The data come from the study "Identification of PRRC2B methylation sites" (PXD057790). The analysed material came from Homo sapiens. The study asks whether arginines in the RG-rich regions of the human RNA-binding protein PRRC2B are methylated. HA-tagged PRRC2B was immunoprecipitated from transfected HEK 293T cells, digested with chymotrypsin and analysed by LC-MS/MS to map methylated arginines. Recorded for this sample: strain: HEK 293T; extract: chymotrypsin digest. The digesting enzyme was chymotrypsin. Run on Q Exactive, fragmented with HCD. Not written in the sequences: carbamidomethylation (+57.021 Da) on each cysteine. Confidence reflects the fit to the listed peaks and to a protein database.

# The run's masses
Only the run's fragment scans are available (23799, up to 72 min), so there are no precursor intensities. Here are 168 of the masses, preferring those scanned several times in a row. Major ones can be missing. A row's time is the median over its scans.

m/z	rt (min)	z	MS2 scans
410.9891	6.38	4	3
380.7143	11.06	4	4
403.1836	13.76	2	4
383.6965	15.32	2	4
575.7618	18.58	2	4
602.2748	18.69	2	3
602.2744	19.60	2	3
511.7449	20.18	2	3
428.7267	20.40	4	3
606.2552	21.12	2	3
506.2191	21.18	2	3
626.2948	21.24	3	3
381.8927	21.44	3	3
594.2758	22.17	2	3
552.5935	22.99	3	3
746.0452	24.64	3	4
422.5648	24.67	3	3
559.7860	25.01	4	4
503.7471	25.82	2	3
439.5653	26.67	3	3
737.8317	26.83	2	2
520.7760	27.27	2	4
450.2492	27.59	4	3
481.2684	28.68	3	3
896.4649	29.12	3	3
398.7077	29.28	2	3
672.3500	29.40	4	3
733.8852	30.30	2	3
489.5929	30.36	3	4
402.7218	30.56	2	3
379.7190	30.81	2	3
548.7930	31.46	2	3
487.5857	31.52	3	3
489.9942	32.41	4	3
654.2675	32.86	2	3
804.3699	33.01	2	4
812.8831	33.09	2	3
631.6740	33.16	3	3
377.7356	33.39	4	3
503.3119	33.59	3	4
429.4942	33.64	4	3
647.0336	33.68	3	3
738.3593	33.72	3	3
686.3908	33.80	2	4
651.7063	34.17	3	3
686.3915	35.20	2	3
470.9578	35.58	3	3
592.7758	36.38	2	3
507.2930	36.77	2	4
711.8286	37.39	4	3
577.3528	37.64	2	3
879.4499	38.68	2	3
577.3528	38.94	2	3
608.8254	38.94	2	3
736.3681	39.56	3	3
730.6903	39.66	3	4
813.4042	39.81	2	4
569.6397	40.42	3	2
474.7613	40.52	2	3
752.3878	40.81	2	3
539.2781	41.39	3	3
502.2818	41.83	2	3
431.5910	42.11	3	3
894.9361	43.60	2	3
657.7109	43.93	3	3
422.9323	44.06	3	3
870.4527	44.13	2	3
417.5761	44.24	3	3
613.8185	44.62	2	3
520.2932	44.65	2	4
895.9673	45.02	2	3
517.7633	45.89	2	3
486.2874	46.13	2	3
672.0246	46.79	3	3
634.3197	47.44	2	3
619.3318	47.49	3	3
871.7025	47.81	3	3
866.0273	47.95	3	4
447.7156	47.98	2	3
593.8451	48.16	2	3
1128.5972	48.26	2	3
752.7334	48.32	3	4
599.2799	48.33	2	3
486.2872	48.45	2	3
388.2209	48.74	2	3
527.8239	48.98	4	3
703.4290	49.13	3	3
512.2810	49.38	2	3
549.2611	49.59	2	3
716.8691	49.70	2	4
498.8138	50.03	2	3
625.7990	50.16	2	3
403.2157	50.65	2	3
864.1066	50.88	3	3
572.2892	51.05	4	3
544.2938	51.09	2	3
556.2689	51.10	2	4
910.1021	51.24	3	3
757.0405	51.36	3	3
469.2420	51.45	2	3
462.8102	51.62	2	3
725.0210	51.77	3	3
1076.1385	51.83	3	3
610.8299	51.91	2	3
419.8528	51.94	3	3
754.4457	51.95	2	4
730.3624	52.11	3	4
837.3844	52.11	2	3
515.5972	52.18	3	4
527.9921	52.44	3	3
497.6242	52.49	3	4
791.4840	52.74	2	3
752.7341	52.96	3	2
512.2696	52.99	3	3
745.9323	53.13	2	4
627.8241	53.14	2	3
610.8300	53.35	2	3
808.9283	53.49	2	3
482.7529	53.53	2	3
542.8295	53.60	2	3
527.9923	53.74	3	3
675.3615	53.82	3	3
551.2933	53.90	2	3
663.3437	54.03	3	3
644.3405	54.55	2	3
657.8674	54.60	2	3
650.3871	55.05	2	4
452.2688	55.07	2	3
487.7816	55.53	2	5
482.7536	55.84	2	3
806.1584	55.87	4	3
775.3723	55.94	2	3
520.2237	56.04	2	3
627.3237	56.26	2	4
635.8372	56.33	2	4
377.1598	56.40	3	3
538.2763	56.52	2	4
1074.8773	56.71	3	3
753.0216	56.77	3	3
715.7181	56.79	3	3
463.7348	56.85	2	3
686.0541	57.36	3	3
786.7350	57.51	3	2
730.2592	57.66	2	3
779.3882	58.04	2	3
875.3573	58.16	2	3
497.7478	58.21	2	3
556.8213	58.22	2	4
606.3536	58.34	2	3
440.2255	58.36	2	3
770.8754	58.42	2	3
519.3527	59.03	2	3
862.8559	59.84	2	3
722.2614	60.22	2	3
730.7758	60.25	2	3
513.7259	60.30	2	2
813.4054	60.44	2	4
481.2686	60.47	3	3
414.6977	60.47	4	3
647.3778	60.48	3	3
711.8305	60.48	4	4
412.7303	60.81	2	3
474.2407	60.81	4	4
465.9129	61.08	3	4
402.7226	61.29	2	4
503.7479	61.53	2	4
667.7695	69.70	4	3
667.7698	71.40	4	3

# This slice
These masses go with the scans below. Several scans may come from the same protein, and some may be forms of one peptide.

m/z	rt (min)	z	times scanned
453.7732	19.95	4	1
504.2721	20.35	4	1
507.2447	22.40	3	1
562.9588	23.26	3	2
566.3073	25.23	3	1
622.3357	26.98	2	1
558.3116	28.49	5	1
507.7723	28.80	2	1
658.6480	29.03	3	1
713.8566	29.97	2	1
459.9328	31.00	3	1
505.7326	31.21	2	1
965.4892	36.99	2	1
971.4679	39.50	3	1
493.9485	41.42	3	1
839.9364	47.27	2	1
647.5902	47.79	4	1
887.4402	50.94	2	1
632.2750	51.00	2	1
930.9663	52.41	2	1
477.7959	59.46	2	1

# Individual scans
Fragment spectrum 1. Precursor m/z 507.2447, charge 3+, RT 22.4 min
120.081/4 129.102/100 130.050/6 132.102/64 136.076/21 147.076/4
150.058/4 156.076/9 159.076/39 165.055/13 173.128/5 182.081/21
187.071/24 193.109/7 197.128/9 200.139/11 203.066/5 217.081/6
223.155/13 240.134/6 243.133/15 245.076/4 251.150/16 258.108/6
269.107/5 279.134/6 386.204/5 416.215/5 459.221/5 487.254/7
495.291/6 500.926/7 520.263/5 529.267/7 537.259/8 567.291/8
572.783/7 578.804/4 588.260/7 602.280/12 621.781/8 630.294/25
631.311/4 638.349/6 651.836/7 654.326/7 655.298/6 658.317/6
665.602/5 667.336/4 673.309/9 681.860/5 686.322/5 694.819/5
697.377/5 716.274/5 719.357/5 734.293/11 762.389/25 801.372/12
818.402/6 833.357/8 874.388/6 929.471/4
What it could be:
1. DAAKSEAQKQSDEL | 99%
Identified fragments:
- y1, 132.102
- a2, 159.076
- b2, 187.071
- y2-H2O, 243.133
- b3, 258.108
- b4, 386.204
- int(AKSE), 416.215
- int(KQSD), 459.221
- b10-H2O 2+, 520.263
- b10 2+, 529.267
- b11 2+, 572.783
- b6, 602.280
- b12-NH3 2+, 621.781
- b12 2+, 630.294
- y12 2+, 667.336
- b7, 673.309
- b13 2+, 694.819
- y6, 719.357
- b8, 801.372
- b9, 929.471

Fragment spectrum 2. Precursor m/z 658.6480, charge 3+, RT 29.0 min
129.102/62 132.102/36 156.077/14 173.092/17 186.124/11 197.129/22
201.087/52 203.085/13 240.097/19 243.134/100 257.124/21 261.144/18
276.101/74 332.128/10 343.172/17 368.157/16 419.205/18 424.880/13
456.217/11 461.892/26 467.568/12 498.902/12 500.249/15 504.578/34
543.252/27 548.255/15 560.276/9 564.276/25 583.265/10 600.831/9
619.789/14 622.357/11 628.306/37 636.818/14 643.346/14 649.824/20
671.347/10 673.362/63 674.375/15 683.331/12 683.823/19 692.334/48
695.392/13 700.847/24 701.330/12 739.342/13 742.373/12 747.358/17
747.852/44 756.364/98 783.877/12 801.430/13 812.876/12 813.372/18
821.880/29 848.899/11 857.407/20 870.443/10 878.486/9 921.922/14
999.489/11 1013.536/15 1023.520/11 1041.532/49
What it could be:
1. RADAEKAQEQQQQMAEL | 99%
Identified fragments:
- y1, 132.102
- int(AE-CO), 173.092
- int(AE), 201.087
- int(MA), 203.085
- y2-H2O, 243.134
- int(QQ), 257.124
- y2, 261.144
- int(MAE), 332.128
- b3, 343.172
- b9 2+, 500.249
- b5, 543.252
- b10 2+, 564.276
- b11-NH3 2+, 619.789
- b11 2+, 628.306
- b6, 671.347
- b12-H2O 2+, 683.331
- b12-NH3 2+, 683.823
- b12 2+, 692.334
- y6-H2O, 701.330
- b13-H2O 2+, 747.358
- b13-NH3 2+, 747.852
- b13 2+, 756.364
- b14-H2O 2+, 812.876
- b14-NH3 2+, 813.372
- b14 2+, 821.880
- b15 2+, 857.407
- b8, 870.443
- b16 2+, 921.922
- b9, 999.489

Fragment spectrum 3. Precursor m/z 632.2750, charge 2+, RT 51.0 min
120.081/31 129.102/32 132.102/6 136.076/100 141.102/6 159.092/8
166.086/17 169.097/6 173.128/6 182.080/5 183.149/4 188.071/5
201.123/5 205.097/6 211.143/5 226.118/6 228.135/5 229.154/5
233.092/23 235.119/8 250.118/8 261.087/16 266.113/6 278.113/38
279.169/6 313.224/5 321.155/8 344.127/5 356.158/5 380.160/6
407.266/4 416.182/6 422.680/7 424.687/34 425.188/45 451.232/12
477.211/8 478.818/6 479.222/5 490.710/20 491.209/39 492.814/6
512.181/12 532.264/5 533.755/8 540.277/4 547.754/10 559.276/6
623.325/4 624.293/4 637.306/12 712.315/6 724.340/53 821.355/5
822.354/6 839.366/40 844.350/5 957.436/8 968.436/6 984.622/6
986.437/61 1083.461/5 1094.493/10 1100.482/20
What it could be:
1. YNFDSWREF | 99%
Identified fragments:
- imm(F), 120.081
- imm(Y), 136.076
- imm(W), 159.092
- y1, 166.086
- a2, 250.118
- b2-NH3, 261.087
- b2, 278.113
- b3, 425.188
- y3, 451.232
- y4, 637.306
- y5, 724.340
- y6-H2O, 821.355
- y6-NH3, 822.354
- y6, 839.366
- y7-H2O, 968.436
- y7, 986.437
- y8-NH3, 1083.461
- y8, 1100.482

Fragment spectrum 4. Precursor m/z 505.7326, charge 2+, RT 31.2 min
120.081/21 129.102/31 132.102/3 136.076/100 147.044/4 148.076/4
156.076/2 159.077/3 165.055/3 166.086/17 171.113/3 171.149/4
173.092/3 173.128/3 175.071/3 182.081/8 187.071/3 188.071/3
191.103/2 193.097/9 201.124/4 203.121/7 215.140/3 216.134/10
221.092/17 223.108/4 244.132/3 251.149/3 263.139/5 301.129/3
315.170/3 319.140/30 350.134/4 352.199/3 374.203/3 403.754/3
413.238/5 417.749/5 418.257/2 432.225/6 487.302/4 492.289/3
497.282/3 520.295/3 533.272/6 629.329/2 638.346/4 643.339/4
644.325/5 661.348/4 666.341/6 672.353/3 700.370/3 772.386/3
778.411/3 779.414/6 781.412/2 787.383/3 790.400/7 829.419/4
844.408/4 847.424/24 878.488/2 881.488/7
What it could be:
1. YGEQTLHY | 95%
Identified fragments:
- imm(Y), 136.076
- y1, 182.081
- a2, 193.097
- b2, 221.092
- y2-H2O, 301.129
- y2, 319.140
- b3, 350.134
- int(TLH), 352.199
- y3, 432.225
- y4, 533.272

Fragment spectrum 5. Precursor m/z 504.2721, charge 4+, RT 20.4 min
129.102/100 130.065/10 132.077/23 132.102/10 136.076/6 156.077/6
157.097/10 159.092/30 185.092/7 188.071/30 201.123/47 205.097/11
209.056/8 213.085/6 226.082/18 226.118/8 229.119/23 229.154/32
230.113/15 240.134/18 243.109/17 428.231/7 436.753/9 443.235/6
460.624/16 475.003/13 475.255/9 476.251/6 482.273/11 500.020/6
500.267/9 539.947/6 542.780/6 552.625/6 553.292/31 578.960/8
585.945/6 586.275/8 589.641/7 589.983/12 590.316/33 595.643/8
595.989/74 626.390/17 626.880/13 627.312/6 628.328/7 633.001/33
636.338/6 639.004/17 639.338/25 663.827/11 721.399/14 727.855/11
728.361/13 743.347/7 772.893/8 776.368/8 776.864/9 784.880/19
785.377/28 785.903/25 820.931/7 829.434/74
What it could be:
1. VEKSEAVRQDEQQRKAL | 90%
Identified fragments:
- y1, 132.102
- a2, 201.123
- b2, 229.119
- y7 2+, 436.753
- prec-NH3 4+, 500.020
- prec-NH3 4+ 13C, 500.267
- y14 3+, 553.292
- y15 3+, 595.989
- b11-H2O 2+, 627.312
- b16 3+, 628.328
- y10 2+, 636.338
- y16 3+, 639.004
- y16 3+ 13C, 639.338
- y12 2+, 721.399
- y14 2+, 829.434

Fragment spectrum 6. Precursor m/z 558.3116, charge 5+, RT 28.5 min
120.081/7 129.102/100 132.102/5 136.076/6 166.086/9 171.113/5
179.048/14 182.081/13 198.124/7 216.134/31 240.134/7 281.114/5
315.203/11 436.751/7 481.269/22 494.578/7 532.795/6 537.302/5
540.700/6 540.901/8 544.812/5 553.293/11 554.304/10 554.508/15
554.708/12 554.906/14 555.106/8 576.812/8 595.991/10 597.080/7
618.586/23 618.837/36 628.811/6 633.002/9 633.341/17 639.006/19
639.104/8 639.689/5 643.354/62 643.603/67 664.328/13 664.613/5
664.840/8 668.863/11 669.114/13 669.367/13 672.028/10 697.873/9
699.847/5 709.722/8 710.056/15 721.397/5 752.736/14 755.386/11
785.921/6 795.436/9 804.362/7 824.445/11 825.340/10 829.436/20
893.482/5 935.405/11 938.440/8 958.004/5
What it could be:
1. SKVSKELVEKSEAVRQDEQQRKAL isolated at M+2 | 99%
Identified fragments:
- y1, 132.102
- b2-H2O, 198.124
- b2, 216.134
- b3, 315.203
- y7 2+, 436.751
- y12 3+, 481.269
- y14 3+, 553.293
- prec-H2O 5+, 554.304
- prec-NH3 5+, 554.508
- prec-NH3 5+ 13C, 554.708
- prec-NH3 5+ 13C2, 554.906
- prec-NH3 5+ 13C3, 555.106
- y15 3+, 595.991
- y16 3+, 639.006
- y17 3+, 672.028
- y18 3+, 709.722
- y18 3+ 13C, 710.056
- y12 2+, 721.397
- y19 3+, 752.736
- y13 2+, 785.921
- y20 3+, 795.436
- y21 3+, 824.445
- y14 2+, 829.436
- y15 2+, 893.482
- y16 2+, 958.004

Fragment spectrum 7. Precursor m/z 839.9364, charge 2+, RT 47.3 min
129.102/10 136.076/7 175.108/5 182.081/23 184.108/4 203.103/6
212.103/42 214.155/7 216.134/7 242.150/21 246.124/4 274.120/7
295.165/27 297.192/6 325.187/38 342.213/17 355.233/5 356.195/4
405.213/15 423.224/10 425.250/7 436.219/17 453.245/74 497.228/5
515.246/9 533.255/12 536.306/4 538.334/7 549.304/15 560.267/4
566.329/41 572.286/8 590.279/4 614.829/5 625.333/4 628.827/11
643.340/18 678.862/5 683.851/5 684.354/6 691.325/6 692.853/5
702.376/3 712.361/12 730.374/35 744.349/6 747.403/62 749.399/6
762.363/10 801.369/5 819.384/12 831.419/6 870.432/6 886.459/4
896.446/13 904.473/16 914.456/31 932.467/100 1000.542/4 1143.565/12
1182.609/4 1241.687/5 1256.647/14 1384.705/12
What it could be:
1. TTSKDGTAGIPNLQLY | 99%
Identified fragments:
- imm(Y), 136.076
- a2, 175.108
- y1, 182.081
- int(PN-CO), 184.108
- b2, 203.103
- int(PN), 212.103
- int(LQ-CO), 214.155
- int(SK), 216.134
- int(LQ), 242.150
- y2, 295.165
- int(IPN), 325.187
- int(LQL), 355.233
- int(NLQ), 356.195
- y3-H2O, 405.213
- y3, 423.224
- int(PNLQ), 453.245
- b5-H2O, 515.246
- b5, 533.255
- y4, 536.306
- int(PNLQL), 566.329
- b12 2+, 572.286
- b6, 590.279
- b13 2+, 628.827
- b14-H2O 2+, 683.851
- b14-H2O 2+ 13C, 684.354
- b7, 691.325
- b14 2+, 692.853
- y6-NH3, 730.374
- b8-H2O, 744.349
- y6, 747.403
- b15 2+, 749.399
- b8, 762.363
- b9-H2O, 801.369
- b9, 819.384
- prec-NH3 2+, 831.419
- a10, 904.473
- b10-H2O, 914.456
- b10, 932.467
- b12, 1143.565
- b13, 1256.647
- b14, 1384.705

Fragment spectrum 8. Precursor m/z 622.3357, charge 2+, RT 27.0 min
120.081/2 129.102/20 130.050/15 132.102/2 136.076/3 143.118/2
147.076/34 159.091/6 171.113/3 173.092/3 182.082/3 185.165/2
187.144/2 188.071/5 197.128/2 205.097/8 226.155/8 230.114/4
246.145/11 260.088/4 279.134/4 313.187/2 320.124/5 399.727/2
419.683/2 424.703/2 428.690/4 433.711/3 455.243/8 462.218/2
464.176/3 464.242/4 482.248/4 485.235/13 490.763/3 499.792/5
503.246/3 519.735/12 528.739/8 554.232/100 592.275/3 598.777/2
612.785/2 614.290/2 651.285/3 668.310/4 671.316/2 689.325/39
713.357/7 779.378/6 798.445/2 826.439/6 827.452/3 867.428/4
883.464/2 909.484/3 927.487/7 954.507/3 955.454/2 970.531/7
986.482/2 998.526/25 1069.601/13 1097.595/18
What it could be:
1. VAREQEITAVQ | 99%
Identified fragments:
- y1-NH3, 130.050
- a2, 143.118
- y1, 147.076
- b2, 171.113
- y2, 246.145
- b8-H2O 2+, 455.243
- b9-H2O 2+, 490.763
- b6, 713.357
- a7, 798.445
- b7, 826.439
- b8-H2O, 909.484
- b8, 927.487
- a9, 970.531
- b9, 998.526
- a10, 1069.601
- b10, 1097.595

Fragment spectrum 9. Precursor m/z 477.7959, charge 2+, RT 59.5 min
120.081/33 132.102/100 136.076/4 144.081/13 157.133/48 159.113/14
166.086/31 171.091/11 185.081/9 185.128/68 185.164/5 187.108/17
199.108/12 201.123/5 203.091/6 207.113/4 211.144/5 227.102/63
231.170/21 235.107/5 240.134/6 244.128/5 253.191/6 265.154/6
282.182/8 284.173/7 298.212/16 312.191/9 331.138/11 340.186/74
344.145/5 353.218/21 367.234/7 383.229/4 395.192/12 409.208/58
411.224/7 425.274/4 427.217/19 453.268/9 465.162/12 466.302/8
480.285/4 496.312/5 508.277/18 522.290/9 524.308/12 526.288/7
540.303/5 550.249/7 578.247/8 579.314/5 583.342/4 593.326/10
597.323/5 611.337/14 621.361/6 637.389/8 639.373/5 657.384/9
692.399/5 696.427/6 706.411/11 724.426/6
What it could be:
1. ALLPELSVL | 95%
Identified fragments:
- y1, 132.102
- a2, 157.133
- b2, 185.128
- y2, 231.170
- b3, 298.212
- int(LPE), 340.186
- int(PELS), 427.217
- int(LLPE), 453.268
- a5, 496.312
- b5, 524.308
- int(PELSV), 526.288
- b6, 637.389
- y6-H2O, 639.373
- y6, 657.384
- a7, 696.427
- b7-H2O, 706.411
- b7, 724.426

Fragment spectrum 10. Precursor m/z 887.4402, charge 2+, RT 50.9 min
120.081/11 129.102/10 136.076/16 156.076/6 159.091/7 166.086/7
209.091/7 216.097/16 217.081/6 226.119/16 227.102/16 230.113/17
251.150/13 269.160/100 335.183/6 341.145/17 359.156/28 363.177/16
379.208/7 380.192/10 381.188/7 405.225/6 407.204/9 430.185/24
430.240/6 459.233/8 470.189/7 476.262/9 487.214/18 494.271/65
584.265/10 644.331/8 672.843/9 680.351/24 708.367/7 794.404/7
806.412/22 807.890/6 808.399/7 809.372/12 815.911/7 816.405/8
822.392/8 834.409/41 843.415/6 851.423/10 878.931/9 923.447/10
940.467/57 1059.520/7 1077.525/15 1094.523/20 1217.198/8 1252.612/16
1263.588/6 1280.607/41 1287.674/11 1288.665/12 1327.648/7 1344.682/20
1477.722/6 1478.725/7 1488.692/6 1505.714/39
What it could be:
1. [Acetyl]-TTNAGPLHPYWPQHL | 99%
Identified fragments:
- imm(Y), 136.076
- imm(W), 159.091
- int(TN), 216.097
- int(PQ), 226.119
- b2-H2O, 227.102
- y2-H2O, 251.150
- y2, 269.160
- b3-H2O, 341.145
- b3, 359.156
- int(PQH), 363.177
- y3-H2O, 379.208
- y3-NH3, 380.192
- int(GPLH), 405.225
- b5-NH3, 470.189
- y4-H2O, 476.262
- b5, 487.214
- y4, 494.271
- b6, 584.265
- y10 2+, 644.331
- y11 2+, 672.843
- y5, 680.351
- y12 2+, 708.367
- a8, 806.412
- int(PYWPQH), 809.372
- y14 2+, 815.911
- b8-H2O, 816.405
- b8, 834.409
- y6, 843.415
- prec-NH3 2+, 878.931
- y7-NH3, 923.447
- y7, 940.467
- y8, 1077.525
- b10, 1094.523
- a11, 1252.612
- b11-NH3, 1263.588
- b11, 1280.607
- y11-NH3, 1327.648
- y11, 1344.682
- a13, 1477.722
- a13 13C, 1478.725
- b13-NH3, 1488.692
- b13, 1505.714

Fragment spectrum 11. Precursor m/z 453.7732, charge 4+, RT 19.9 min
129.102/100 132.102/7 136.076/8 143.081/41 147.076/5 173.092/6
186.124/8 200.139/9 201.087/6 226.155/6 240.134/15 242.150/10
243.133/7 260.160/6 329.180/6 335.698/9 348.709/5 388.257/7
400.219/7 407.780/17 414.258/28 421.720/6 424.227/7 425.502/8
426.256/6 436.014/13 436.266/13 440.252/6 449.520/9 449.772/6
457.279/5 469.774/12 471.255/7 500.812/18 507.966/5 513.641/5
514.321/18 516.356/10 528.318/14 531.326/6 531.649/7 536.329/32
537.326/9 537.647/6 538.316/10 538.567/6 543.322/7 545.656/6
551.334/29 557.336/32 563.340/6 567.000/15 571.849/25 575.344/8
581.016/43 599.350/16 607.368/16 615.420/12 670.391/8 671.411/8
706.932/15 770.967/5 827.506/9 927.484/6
What it could be:
1. AAEKAKAAAGEAKVKKQL | 99%
Identified fragments:
- y1, 132.102
- b2, 143.081
- int(AE-CO), 173.092
- int(KA), 200.139
- int(AE), 201.087
- y2-H2O, 242.150
- y2-NH3, 243.133
- y2, 260.160
- int(AEK), 329.180
- b7 2+, 335.698
- y3, 388.257
- b4, 400.219
- y7 2+, 407.780
- y17 4+, 436.014
- y17 4+ 13C, 436.266
- prec-NH3 4+, 449.520
- prec-NH3 4+ 13C, 449.772
- int(EKAK), 457.279
- b5, 471.255
- y9 2+, 500.812
- y15 3+, 514.321
- y4, 516.356
- y10 2+, 536.329
- y16 3+, 557.336
- y11-NH3 2+, 563.340
- y11 2+, 571.849
- y17 3+, 581.016
- b6, 599.350
- y12 2+, 607.368
- y5, 615.420
- b7, 670.391
- y13 2+, 671.411
- y14 2+, 706.932

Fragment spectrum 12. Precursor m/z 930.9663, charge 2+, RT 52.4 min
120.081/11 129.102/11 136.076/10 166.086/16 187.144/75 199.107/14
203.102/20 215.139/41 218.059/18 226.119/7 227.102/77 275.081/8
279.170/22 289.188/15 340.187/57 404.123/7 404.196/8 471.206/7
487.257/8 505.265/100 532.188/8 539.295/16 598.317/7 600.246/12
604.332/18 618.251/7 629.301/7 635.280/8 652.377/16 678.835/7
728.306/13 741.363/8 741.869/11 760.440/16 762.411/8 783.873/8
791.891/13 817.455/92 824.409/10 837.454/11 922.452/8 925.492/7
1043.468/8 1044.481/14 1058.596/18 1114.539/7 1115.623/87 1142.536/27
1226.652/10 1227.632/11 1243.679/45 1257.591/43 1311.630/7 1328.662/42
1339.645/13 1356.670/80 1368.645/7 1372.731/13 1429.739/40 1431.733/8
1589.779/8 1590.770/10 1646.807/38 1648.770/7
What it could be:
1. TLGCGEQGQLGRVPELF | 99%
Identified fragments:
- imm(F), 120.081
- y1, 166.086
- a2, 187.144
- int(PE-CO), 199.107
- b2, 215.139
- int(GC), 218.059
- int(PE), 227.102
- int(GCG), 275.081
- y2, 279.170
- int(PEL), 340.187
- int(GCGE), 404.123
- b5-H2O, 471.206
- y4-H2O, 487.257
- y4, 505.265
- b6-H2O, 600.246
- y5, 604.332
- b6, 618.251
- b12 2+, 629.301
- b13 2+, 678.835
- b7-H2O, 728.306
- y6, 760.440
- b15 2+, 791.891
- y7, 817.455
- prec-NH3 2+, 922.452
- b10, 1044.481
- y9, 1058.596
- y10, 1115.623
- y11-NH3, 1226.652
- y11, 1243.679
- b12, 1257.591
- b13-NH3, 1339.645
- b13, 1356.670
- y12, 1372.731
- y13, 1429.739
- y14, 1589.779
- y14 13C, 1590.770
- y15, 1646.807

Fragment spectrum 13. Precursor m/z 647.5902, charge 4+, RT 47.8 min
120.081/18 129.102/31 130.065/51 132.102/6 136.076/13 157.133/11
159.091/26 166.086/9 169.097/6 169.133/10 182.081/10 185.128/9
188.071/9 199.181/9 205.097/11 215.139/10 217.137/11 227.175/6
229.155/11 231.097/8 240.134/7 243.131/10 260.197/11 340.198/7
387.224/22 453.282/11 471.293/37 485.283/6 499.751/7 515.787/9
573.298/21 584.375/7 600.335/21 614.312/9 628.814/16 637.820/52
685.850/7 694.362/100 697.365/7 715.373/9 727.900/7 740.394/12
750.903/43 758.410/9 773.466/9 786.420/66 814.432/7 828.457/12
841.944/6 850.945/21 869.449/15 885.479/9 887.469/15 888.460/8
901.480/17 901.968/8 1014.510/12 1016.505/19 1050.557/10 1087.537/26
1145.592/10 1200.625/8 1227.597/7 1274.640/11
What it could be:
1. KTQLEWTEAILEDEQTQRQKL | 99%
Identified fragments:
- y1, 132.102
- int(AI-CO), 157.133
- imm(W), 159.091
- int(AI), 185.128
- int(IL-CO), 199.181
- int(IL), 227.175
- int(TE), 231.097
- y2, 260.197
- b3-H2O, 340.198
- b4-H2O, 453.282
- b4, 471.293
- b8-H2O 2+, 499.751
- y8 2+, 515.787
- y9 2+, 573.298
- b5, 600.335
- y10-H2O 2+, 628.814
- y10 2+, 637.820
- y11-NH3 2+, 685.850
- y11 2+, 694.362
- y12 2+, 750.903
- y6, 773.466
- b6, 786.420
- y14-H2O 2+, 841.944
- y14 2+, 850.945
- b7-H2O, 869.449
- b7, 887.469
- b8, 1016.505
- b9, 1087.537
- y9, 1145.592
- b10, 1200.625
- y10, 1274.640

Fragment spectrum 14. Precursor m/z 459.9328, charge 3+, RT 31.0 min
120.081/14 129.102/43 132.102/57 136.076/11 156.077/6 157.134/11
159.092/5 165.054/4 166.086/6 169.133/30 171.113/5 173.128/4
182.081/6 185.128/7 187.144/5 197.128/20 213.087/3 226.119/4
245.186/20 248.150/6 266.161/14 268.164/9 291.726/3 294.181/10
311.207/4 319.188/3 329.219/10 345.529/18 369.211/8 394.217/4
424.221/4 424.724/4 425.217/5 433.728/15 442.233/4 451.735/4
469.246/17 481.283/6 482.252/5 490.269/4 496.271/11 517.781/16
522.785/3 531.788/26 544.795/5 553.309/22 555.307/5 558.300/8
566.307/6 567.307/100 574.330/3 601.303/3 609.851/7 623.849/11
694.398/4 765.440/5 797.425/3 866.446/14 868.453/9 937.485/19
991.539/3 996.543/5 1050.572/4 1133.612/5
What it could be:
1. HKATQKGDPVAIL | 99%
Identified fragments:
- y1, 132.102
- int(AI-CO), 157.134
- int(PV-CO), 169.133
- int(VA), 171.113
- int(AI), 185.128
- int(PV), 197.128
- int(DP), 213.087
- y2, 245.186
- b2-H2O, 248.150
- b2, 266.161
- int(PVA), 268.164
- b3-H2O, 319.188
- b8-H2O 2+, 424.724
- b8-NH3 2+, 425.217
- b8 2+, 433.728
- b9 2+, 482.252
- b10-H2O 2+, 522.785
- b10 2+, 531.788
- b11-H2O 2+, 558.300
- b5, 566.307
- b11 2+, 567.307
- b12 2+, 623.849
- b6, 694.398
- b8, 866.446
- b11, 1133.612

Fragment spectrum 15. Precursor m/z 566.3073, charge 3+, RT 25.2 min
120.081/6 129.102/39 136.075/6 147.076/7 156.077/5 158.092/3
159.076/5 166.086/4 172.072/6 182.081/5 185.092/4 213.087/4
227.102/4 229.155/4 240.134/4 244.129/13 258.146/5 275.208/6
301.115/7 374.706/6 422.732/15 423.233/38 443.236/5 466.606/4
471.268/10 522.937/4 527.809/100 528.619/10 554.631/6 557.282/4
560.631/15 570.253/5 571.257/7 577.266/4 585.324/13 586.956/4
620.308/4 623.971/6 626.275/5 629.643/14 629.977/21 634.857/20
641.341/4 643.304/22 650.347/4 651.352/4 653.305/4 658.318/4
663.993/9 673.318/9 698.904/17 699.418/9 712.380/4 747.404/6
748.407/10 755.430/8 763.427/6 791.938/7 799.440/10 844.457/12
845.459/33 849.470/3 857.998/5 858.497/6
What it could be:
1. NGEKVDVRPATRQNL | 99%
Identified fragments:
- b2, 172.072
- b3, 301.115
- y9 2+, 527.809
- prec-NH3 3+, 560.631
- y10 2+, 585.324
- b6-NH3, 626.275
- y11 2+, 634.857
- b6, 643.304
- y12 2+, 698.904
- y13 2+, 763.427
- y14 2+, 791.938
- y7, 799.440

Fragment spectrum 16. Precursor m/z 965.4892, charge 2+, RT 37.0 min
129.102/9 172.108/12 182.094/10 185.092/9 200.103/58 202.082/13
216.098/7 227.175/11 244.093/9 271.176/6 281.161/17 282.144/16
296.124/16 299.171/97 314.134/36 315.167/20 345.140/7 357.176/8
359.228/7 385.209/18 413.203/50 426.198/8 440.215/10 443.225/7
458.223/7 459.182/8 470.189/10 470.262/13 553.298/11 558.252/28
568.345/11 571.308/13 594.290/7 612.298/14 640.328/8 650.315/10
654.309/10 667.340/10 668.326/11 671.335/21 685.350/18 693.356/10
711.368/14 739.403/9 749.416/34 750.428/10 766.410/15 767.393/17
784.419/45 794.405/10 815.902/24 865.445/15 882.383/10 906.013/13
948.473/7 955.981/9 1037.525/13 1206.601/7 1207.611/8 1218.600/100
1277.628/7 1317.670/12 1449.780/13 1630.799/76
What it could be:
1. QAVPSEVPNEEPKVATAY isolated at M+1 | 90%
Identified fragments:
- a2, 172.108
- b2-H2O, 182.094
- int(PS), 185.092
- b2, 200.103
- int(NE-CO), 216.098
- int(NE), 244.093
- a3, 271.176
- b3-H2O, 281.161
- b3-NH3, 282.144
- int(PSE-H2O), 296.124
- b3, 299.171
- int(PSE), 314.134
- int(VPSE), 413.203
- int(EVPN), 440.215
- int(PNEE), 470.189
- int(PKVATA), 568.345
- b6-H2O, 594.290
- b6, 612.298
- b7-H2O, 693.356
- b7, 711.368
- y7, 749.416
- y15 2+, 815.902
- prec-H2O 2+, 955.981
- y11, 1218.600
- y12, 1317.670
- y15, 1630.799

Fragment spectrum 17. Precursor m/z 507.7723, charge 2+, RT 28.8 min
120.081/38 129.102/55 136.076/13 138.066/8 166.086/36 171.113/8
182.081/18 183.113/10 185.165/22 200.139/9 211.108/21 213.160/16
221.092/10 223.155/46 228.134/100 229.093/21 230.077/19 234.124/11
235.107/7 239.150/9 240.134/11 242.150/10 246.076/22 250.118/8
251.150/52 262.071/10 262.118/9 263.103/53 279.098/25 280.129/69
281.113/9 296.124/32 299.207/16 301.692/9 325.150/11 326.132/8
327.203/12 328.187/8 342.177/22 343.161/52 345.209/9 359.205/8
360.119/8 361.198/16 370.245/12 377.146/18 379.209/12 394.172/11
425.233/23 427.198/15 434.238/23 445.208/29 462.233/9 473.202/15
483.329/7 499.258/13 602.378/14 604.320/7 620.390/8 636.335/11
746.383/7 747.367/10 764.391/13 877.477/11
What it could be:
1. HLQKINDF | 99%
Identified fragments:
- imm(F), 120.081
- y1, 166.086
- a2, 223.155
- b2, 251.150
- y2-H2O, 263.103
- y2, 281.113
- b5-H2O 2+, 301.692
- int(IND), 343.161
- b6-NH3 2+, 359.205
- b3-H2O, 361.198
- int(LQK), 370.245
- y3-H2O, 377.146
- b3, 379.209
- b7 2+, 425.233
- int(LQKI), 483.329
- prec-NH3 2+, 499.258
- b5-H2O, 602.378
- b5, 620.390
- y5, 636.335
- y6-H2O, 746.383
- y6-NH3, 747.367
- y6, 764.391
- y7, 877.477

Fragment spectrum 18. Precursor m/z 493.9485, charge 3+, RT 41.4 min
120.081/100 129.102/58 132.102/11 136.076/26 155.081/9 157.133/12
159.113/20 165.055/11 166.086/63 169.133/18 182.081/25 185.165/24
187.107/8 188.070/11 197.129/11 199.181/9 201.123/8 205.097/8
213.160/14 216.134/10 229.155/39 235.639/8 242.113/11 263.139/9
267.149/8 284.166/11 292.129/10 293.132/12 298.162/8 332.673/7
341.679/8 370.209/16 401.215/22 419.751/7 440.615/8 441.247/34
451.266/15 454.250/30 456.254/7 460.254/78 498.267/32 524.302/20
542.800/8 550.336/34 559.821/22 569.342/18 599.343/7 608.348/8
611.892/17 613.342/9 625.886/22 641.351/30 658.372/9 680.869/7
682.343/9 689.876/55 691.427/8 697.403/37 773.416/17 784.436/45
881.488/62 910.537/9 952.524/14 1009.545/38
What it could be:
1. VPGSKGAPSFVRLY isolated at M+2 | 90%
Identified fragments:
- imm(F), 120.081
- imm(Y), 136.076
- int(PG), 155.081
- a2, 169.133
- y1, 182.081
- b2, 197.129
- int(SK), 216.134
- int(PGS), 242.113
- int(PGSK), 370.209
- y7 2+, 441.247
- y3, 451.266
- y13 3+, 460.254
- int(PGSKGA), 498.267
- y4, 550.336
- y12 2+, 641.351
- y13-H2O 2+, 680.869
- y13 2+, 689.876
- y5, 697.403
- y6, 784.436
- y7, 881.488
- y8, 952.524
- y9, 1009.545

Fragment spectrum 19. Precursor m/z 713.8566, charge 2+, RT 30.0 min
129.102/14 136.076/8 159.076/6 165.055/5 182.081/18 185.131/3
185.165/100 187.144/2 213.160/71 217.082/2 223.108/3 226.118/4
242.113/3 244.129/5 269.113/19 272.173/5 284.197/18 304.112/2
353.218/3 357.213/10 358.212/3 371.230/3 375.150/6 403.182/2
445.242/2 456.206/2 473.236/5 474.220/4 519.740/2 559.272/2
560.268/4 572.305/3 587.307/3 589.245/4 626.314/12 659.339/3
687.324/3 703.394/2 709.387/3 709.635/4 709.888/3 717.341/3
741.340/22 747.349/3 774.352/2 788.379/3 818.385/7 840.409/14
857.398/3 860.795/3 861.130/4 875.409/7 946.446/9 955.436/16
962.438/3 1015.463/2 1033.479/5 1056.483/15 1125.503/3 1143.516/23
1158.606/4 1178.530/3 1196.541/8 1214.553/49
What it could be:
1. VIASTDVDKTGASY | 99%
Identified fragments:
- imm(Y), 136.076
- int(AS), 159.076
- y1, 182.081
- a2, 185.165
- b2, 213.160
- int(TD), 217.082
- int(DK), 244.129
- y2, 269.113
- b3, 284.197
- int(STD), 304.112
- b4-H2O, 353.218
- b4, 371.230
- int(ASTD), 375.150
- int(STDV), 403.182
- y10-H2O 2+, 519.740
- b6, 587.307
- y6, 626.314
- y7, 741.340
- y8, 840.409
- y9, 955.436
- y10, 1056.483
- y11-H2O, 1125.503
- y11, 1143.516
- b12, 1158.606
- y12-H2O, 1196.541
- y12, 1214.553

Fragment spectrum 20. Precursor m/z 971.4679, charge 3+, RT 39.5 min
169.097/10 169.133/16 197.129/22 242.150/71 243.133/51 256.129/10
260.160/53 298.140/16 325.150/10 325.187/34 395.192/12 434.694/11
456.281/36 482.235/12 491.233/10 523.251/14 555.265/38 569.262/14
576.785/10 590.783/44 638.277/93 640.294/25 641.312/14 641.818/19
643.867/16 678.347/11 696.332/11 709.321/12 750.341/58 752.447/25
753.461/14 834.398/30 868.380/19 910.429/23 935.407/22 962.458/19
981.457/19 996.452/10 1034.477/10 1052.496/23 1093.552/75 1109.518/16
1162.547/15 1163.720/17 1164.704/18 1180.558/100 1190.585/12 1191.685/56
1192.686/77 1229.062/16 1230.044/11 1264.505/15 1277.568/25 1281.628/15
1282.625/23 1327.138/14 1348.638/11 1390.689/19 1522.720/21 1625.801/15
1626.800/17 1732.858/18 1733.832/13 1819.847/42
What it could be:
1. KSHVEDGDIAGAPASSPEAPPAEQDPVQL | 90%
Identified fragments:
- int(AP), 169.097
- int(PV-CO), 169.133
- int(PV), 197.129
- y2-H2O, 242.150
- y2-NH3, 243.133
- int(PAS), 256.129
- y2, 260.160
- int(PEA), 298.140
- int(PVQ), 325.187
- int(PEAP), 395.192
- b8 2+, 434.694
- y4, 456.281
- b9-H2O 2+, 482.235
- b9 2+, 491.233
- int(PPAEQ), 523.251
- b11 2+, 555.265
- b12 2+, 590.783
- int(PPAEQD), 638.277
- b6, 696.332
- b8, 868.380
- b19 2+, 910.429
- b9, 981.457
- b10-H2O, 1034.477
- b10, 1052.496
- y10, 1093.552
- b11, 1109.518
- b12-H2O, 1162.547
- b12, 1180.558
- b25 2+, 1229.062
- b27 2+, 1327.138
- b14, 1348.638
- y13, 1390.689
- b16, 1522.720
- y17, 1732.858
- b19, 1819.847

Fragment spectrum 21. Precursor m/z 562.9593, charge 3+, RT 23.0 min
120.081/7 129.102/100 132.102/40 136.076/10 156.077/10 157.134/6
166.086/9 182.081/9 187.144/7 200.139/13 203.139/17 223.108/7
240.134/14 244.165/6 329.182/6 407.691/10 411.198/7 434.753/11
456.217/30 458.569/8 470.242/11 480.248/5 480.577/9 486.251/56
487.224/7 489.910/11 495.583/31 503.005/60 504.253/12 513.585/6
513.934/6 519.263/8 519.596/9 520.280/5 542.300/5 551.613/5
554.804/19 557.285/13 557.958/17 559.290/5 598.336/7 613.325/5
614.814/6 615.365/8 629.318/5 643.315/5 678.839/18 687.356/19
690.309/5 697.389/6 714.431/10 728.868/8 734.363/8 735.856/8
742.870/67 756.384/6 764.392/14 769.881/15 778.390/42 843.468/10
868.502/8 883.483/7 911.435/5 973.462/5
What it could be:
1. AKEKEEEEVRQQAL | 99%
Identified fragments:
- y1, 132.102
- b2, 200.139
- y2, 203.139
- b3, 329.182
- b8 2+, 487.224
- prec-NH3 3+, 557.285
- y5-NH3, 598.336
- b10 2+, 614.814
- y5, 615.365
- b11 2+, 678.839
- y6, 714.431
- b12-NH3 2+, 734.363
- y12-NH3 2+, 735.856
- b12 2+, 742.870
- b13-NH3 2+, 769.881
- b13 2+, 778.390
- y7, 843.468

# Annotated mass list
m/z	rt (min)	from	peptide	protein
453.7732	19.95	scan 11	AAEKAKAAAGEAKVKKQL	RRBP1
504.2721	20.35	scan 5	VEKSEAVRQDEQQRKAL	RRBP1
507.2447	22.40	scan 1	DAAKSEAQKQSDEL	RRBP1
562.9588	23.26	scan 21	AKEKEEEEVRQQAL	DNAJC2
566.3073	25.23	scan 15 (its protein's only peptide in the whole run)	NGEKVDVRPATRQNL	CPSF7 (rests on one peptide)
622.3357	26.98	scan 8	VAREQEITAVQ	RRBP1
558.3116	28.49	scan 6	SKVSKELVEKSEAVRQDEQQRKAL isolated at M+2	RRBP1
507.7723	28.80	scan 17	HLQKINDF	EIF2A
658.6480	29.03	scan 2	RADAEKAQEQQQQMAEL	RRBP1
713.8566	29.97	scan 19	VIASTDVDKTGASY	EIF2A
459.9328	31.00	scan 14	HKATQKGDPVAIL	RRBP1
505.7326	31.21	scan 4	YGEQTLHY	EIF2A
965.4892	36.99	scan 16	QAVPSEVPNEEPKVATAY isolated at M+1	EIF2A
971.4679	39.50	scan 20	KSHVEDGDIAGAPASSPEAPPAEQDPVQL	RRBP1
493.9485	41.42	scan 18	VPGSKGAPSFVRLY isolated at M+2	EIF2A
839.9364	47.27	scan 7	TTSKDGTAGIPNLQLY	EIF2A
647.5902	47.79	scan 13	KTQLEWTEAILEDEQTQRQKL	RRBP1
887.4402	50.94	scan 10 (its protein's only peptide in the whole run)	[Acetyl]-TTNAGPLHPYWPQHL	EBP (rests on one peptide)
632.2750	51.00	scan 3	YNFDSWREF	DNAJC2
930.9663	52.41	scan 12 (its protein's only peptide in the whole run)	TLGCGEQGQLGRVPELF	RCC1 (rests on one peptide)
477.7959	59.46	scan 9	ALLPELSVL	RRBP1

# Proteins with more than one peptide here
- Scans 1, 2, 5, 6, 8, 9, 11, 13, 14 and 20: 10 peptides of Ribosome-binding protein 1 (RRBP1, Q9P2E9). These scans cover residues 686-698, 731-759, 832-855, 902-918, 1069-1077, 1238-1251 and 1262-1311 of its 1410 residues.
- Scans 3 and 21: 2 peptides of DnaJ homolog subfamily C member 2 (DNAJC2, Q99543). These scans cover residues 219-227 and 323-336 of its 621 residues.
- Scans 4, 7, 16, 17, 18 and 19: 6 peptides of Eukaryotic translation initiation factor 2A (EIF2A, Q9BY44). These scans cover residues 97-112, 166-173, 188-201, 237-258 and 429-446 of its 585 residues.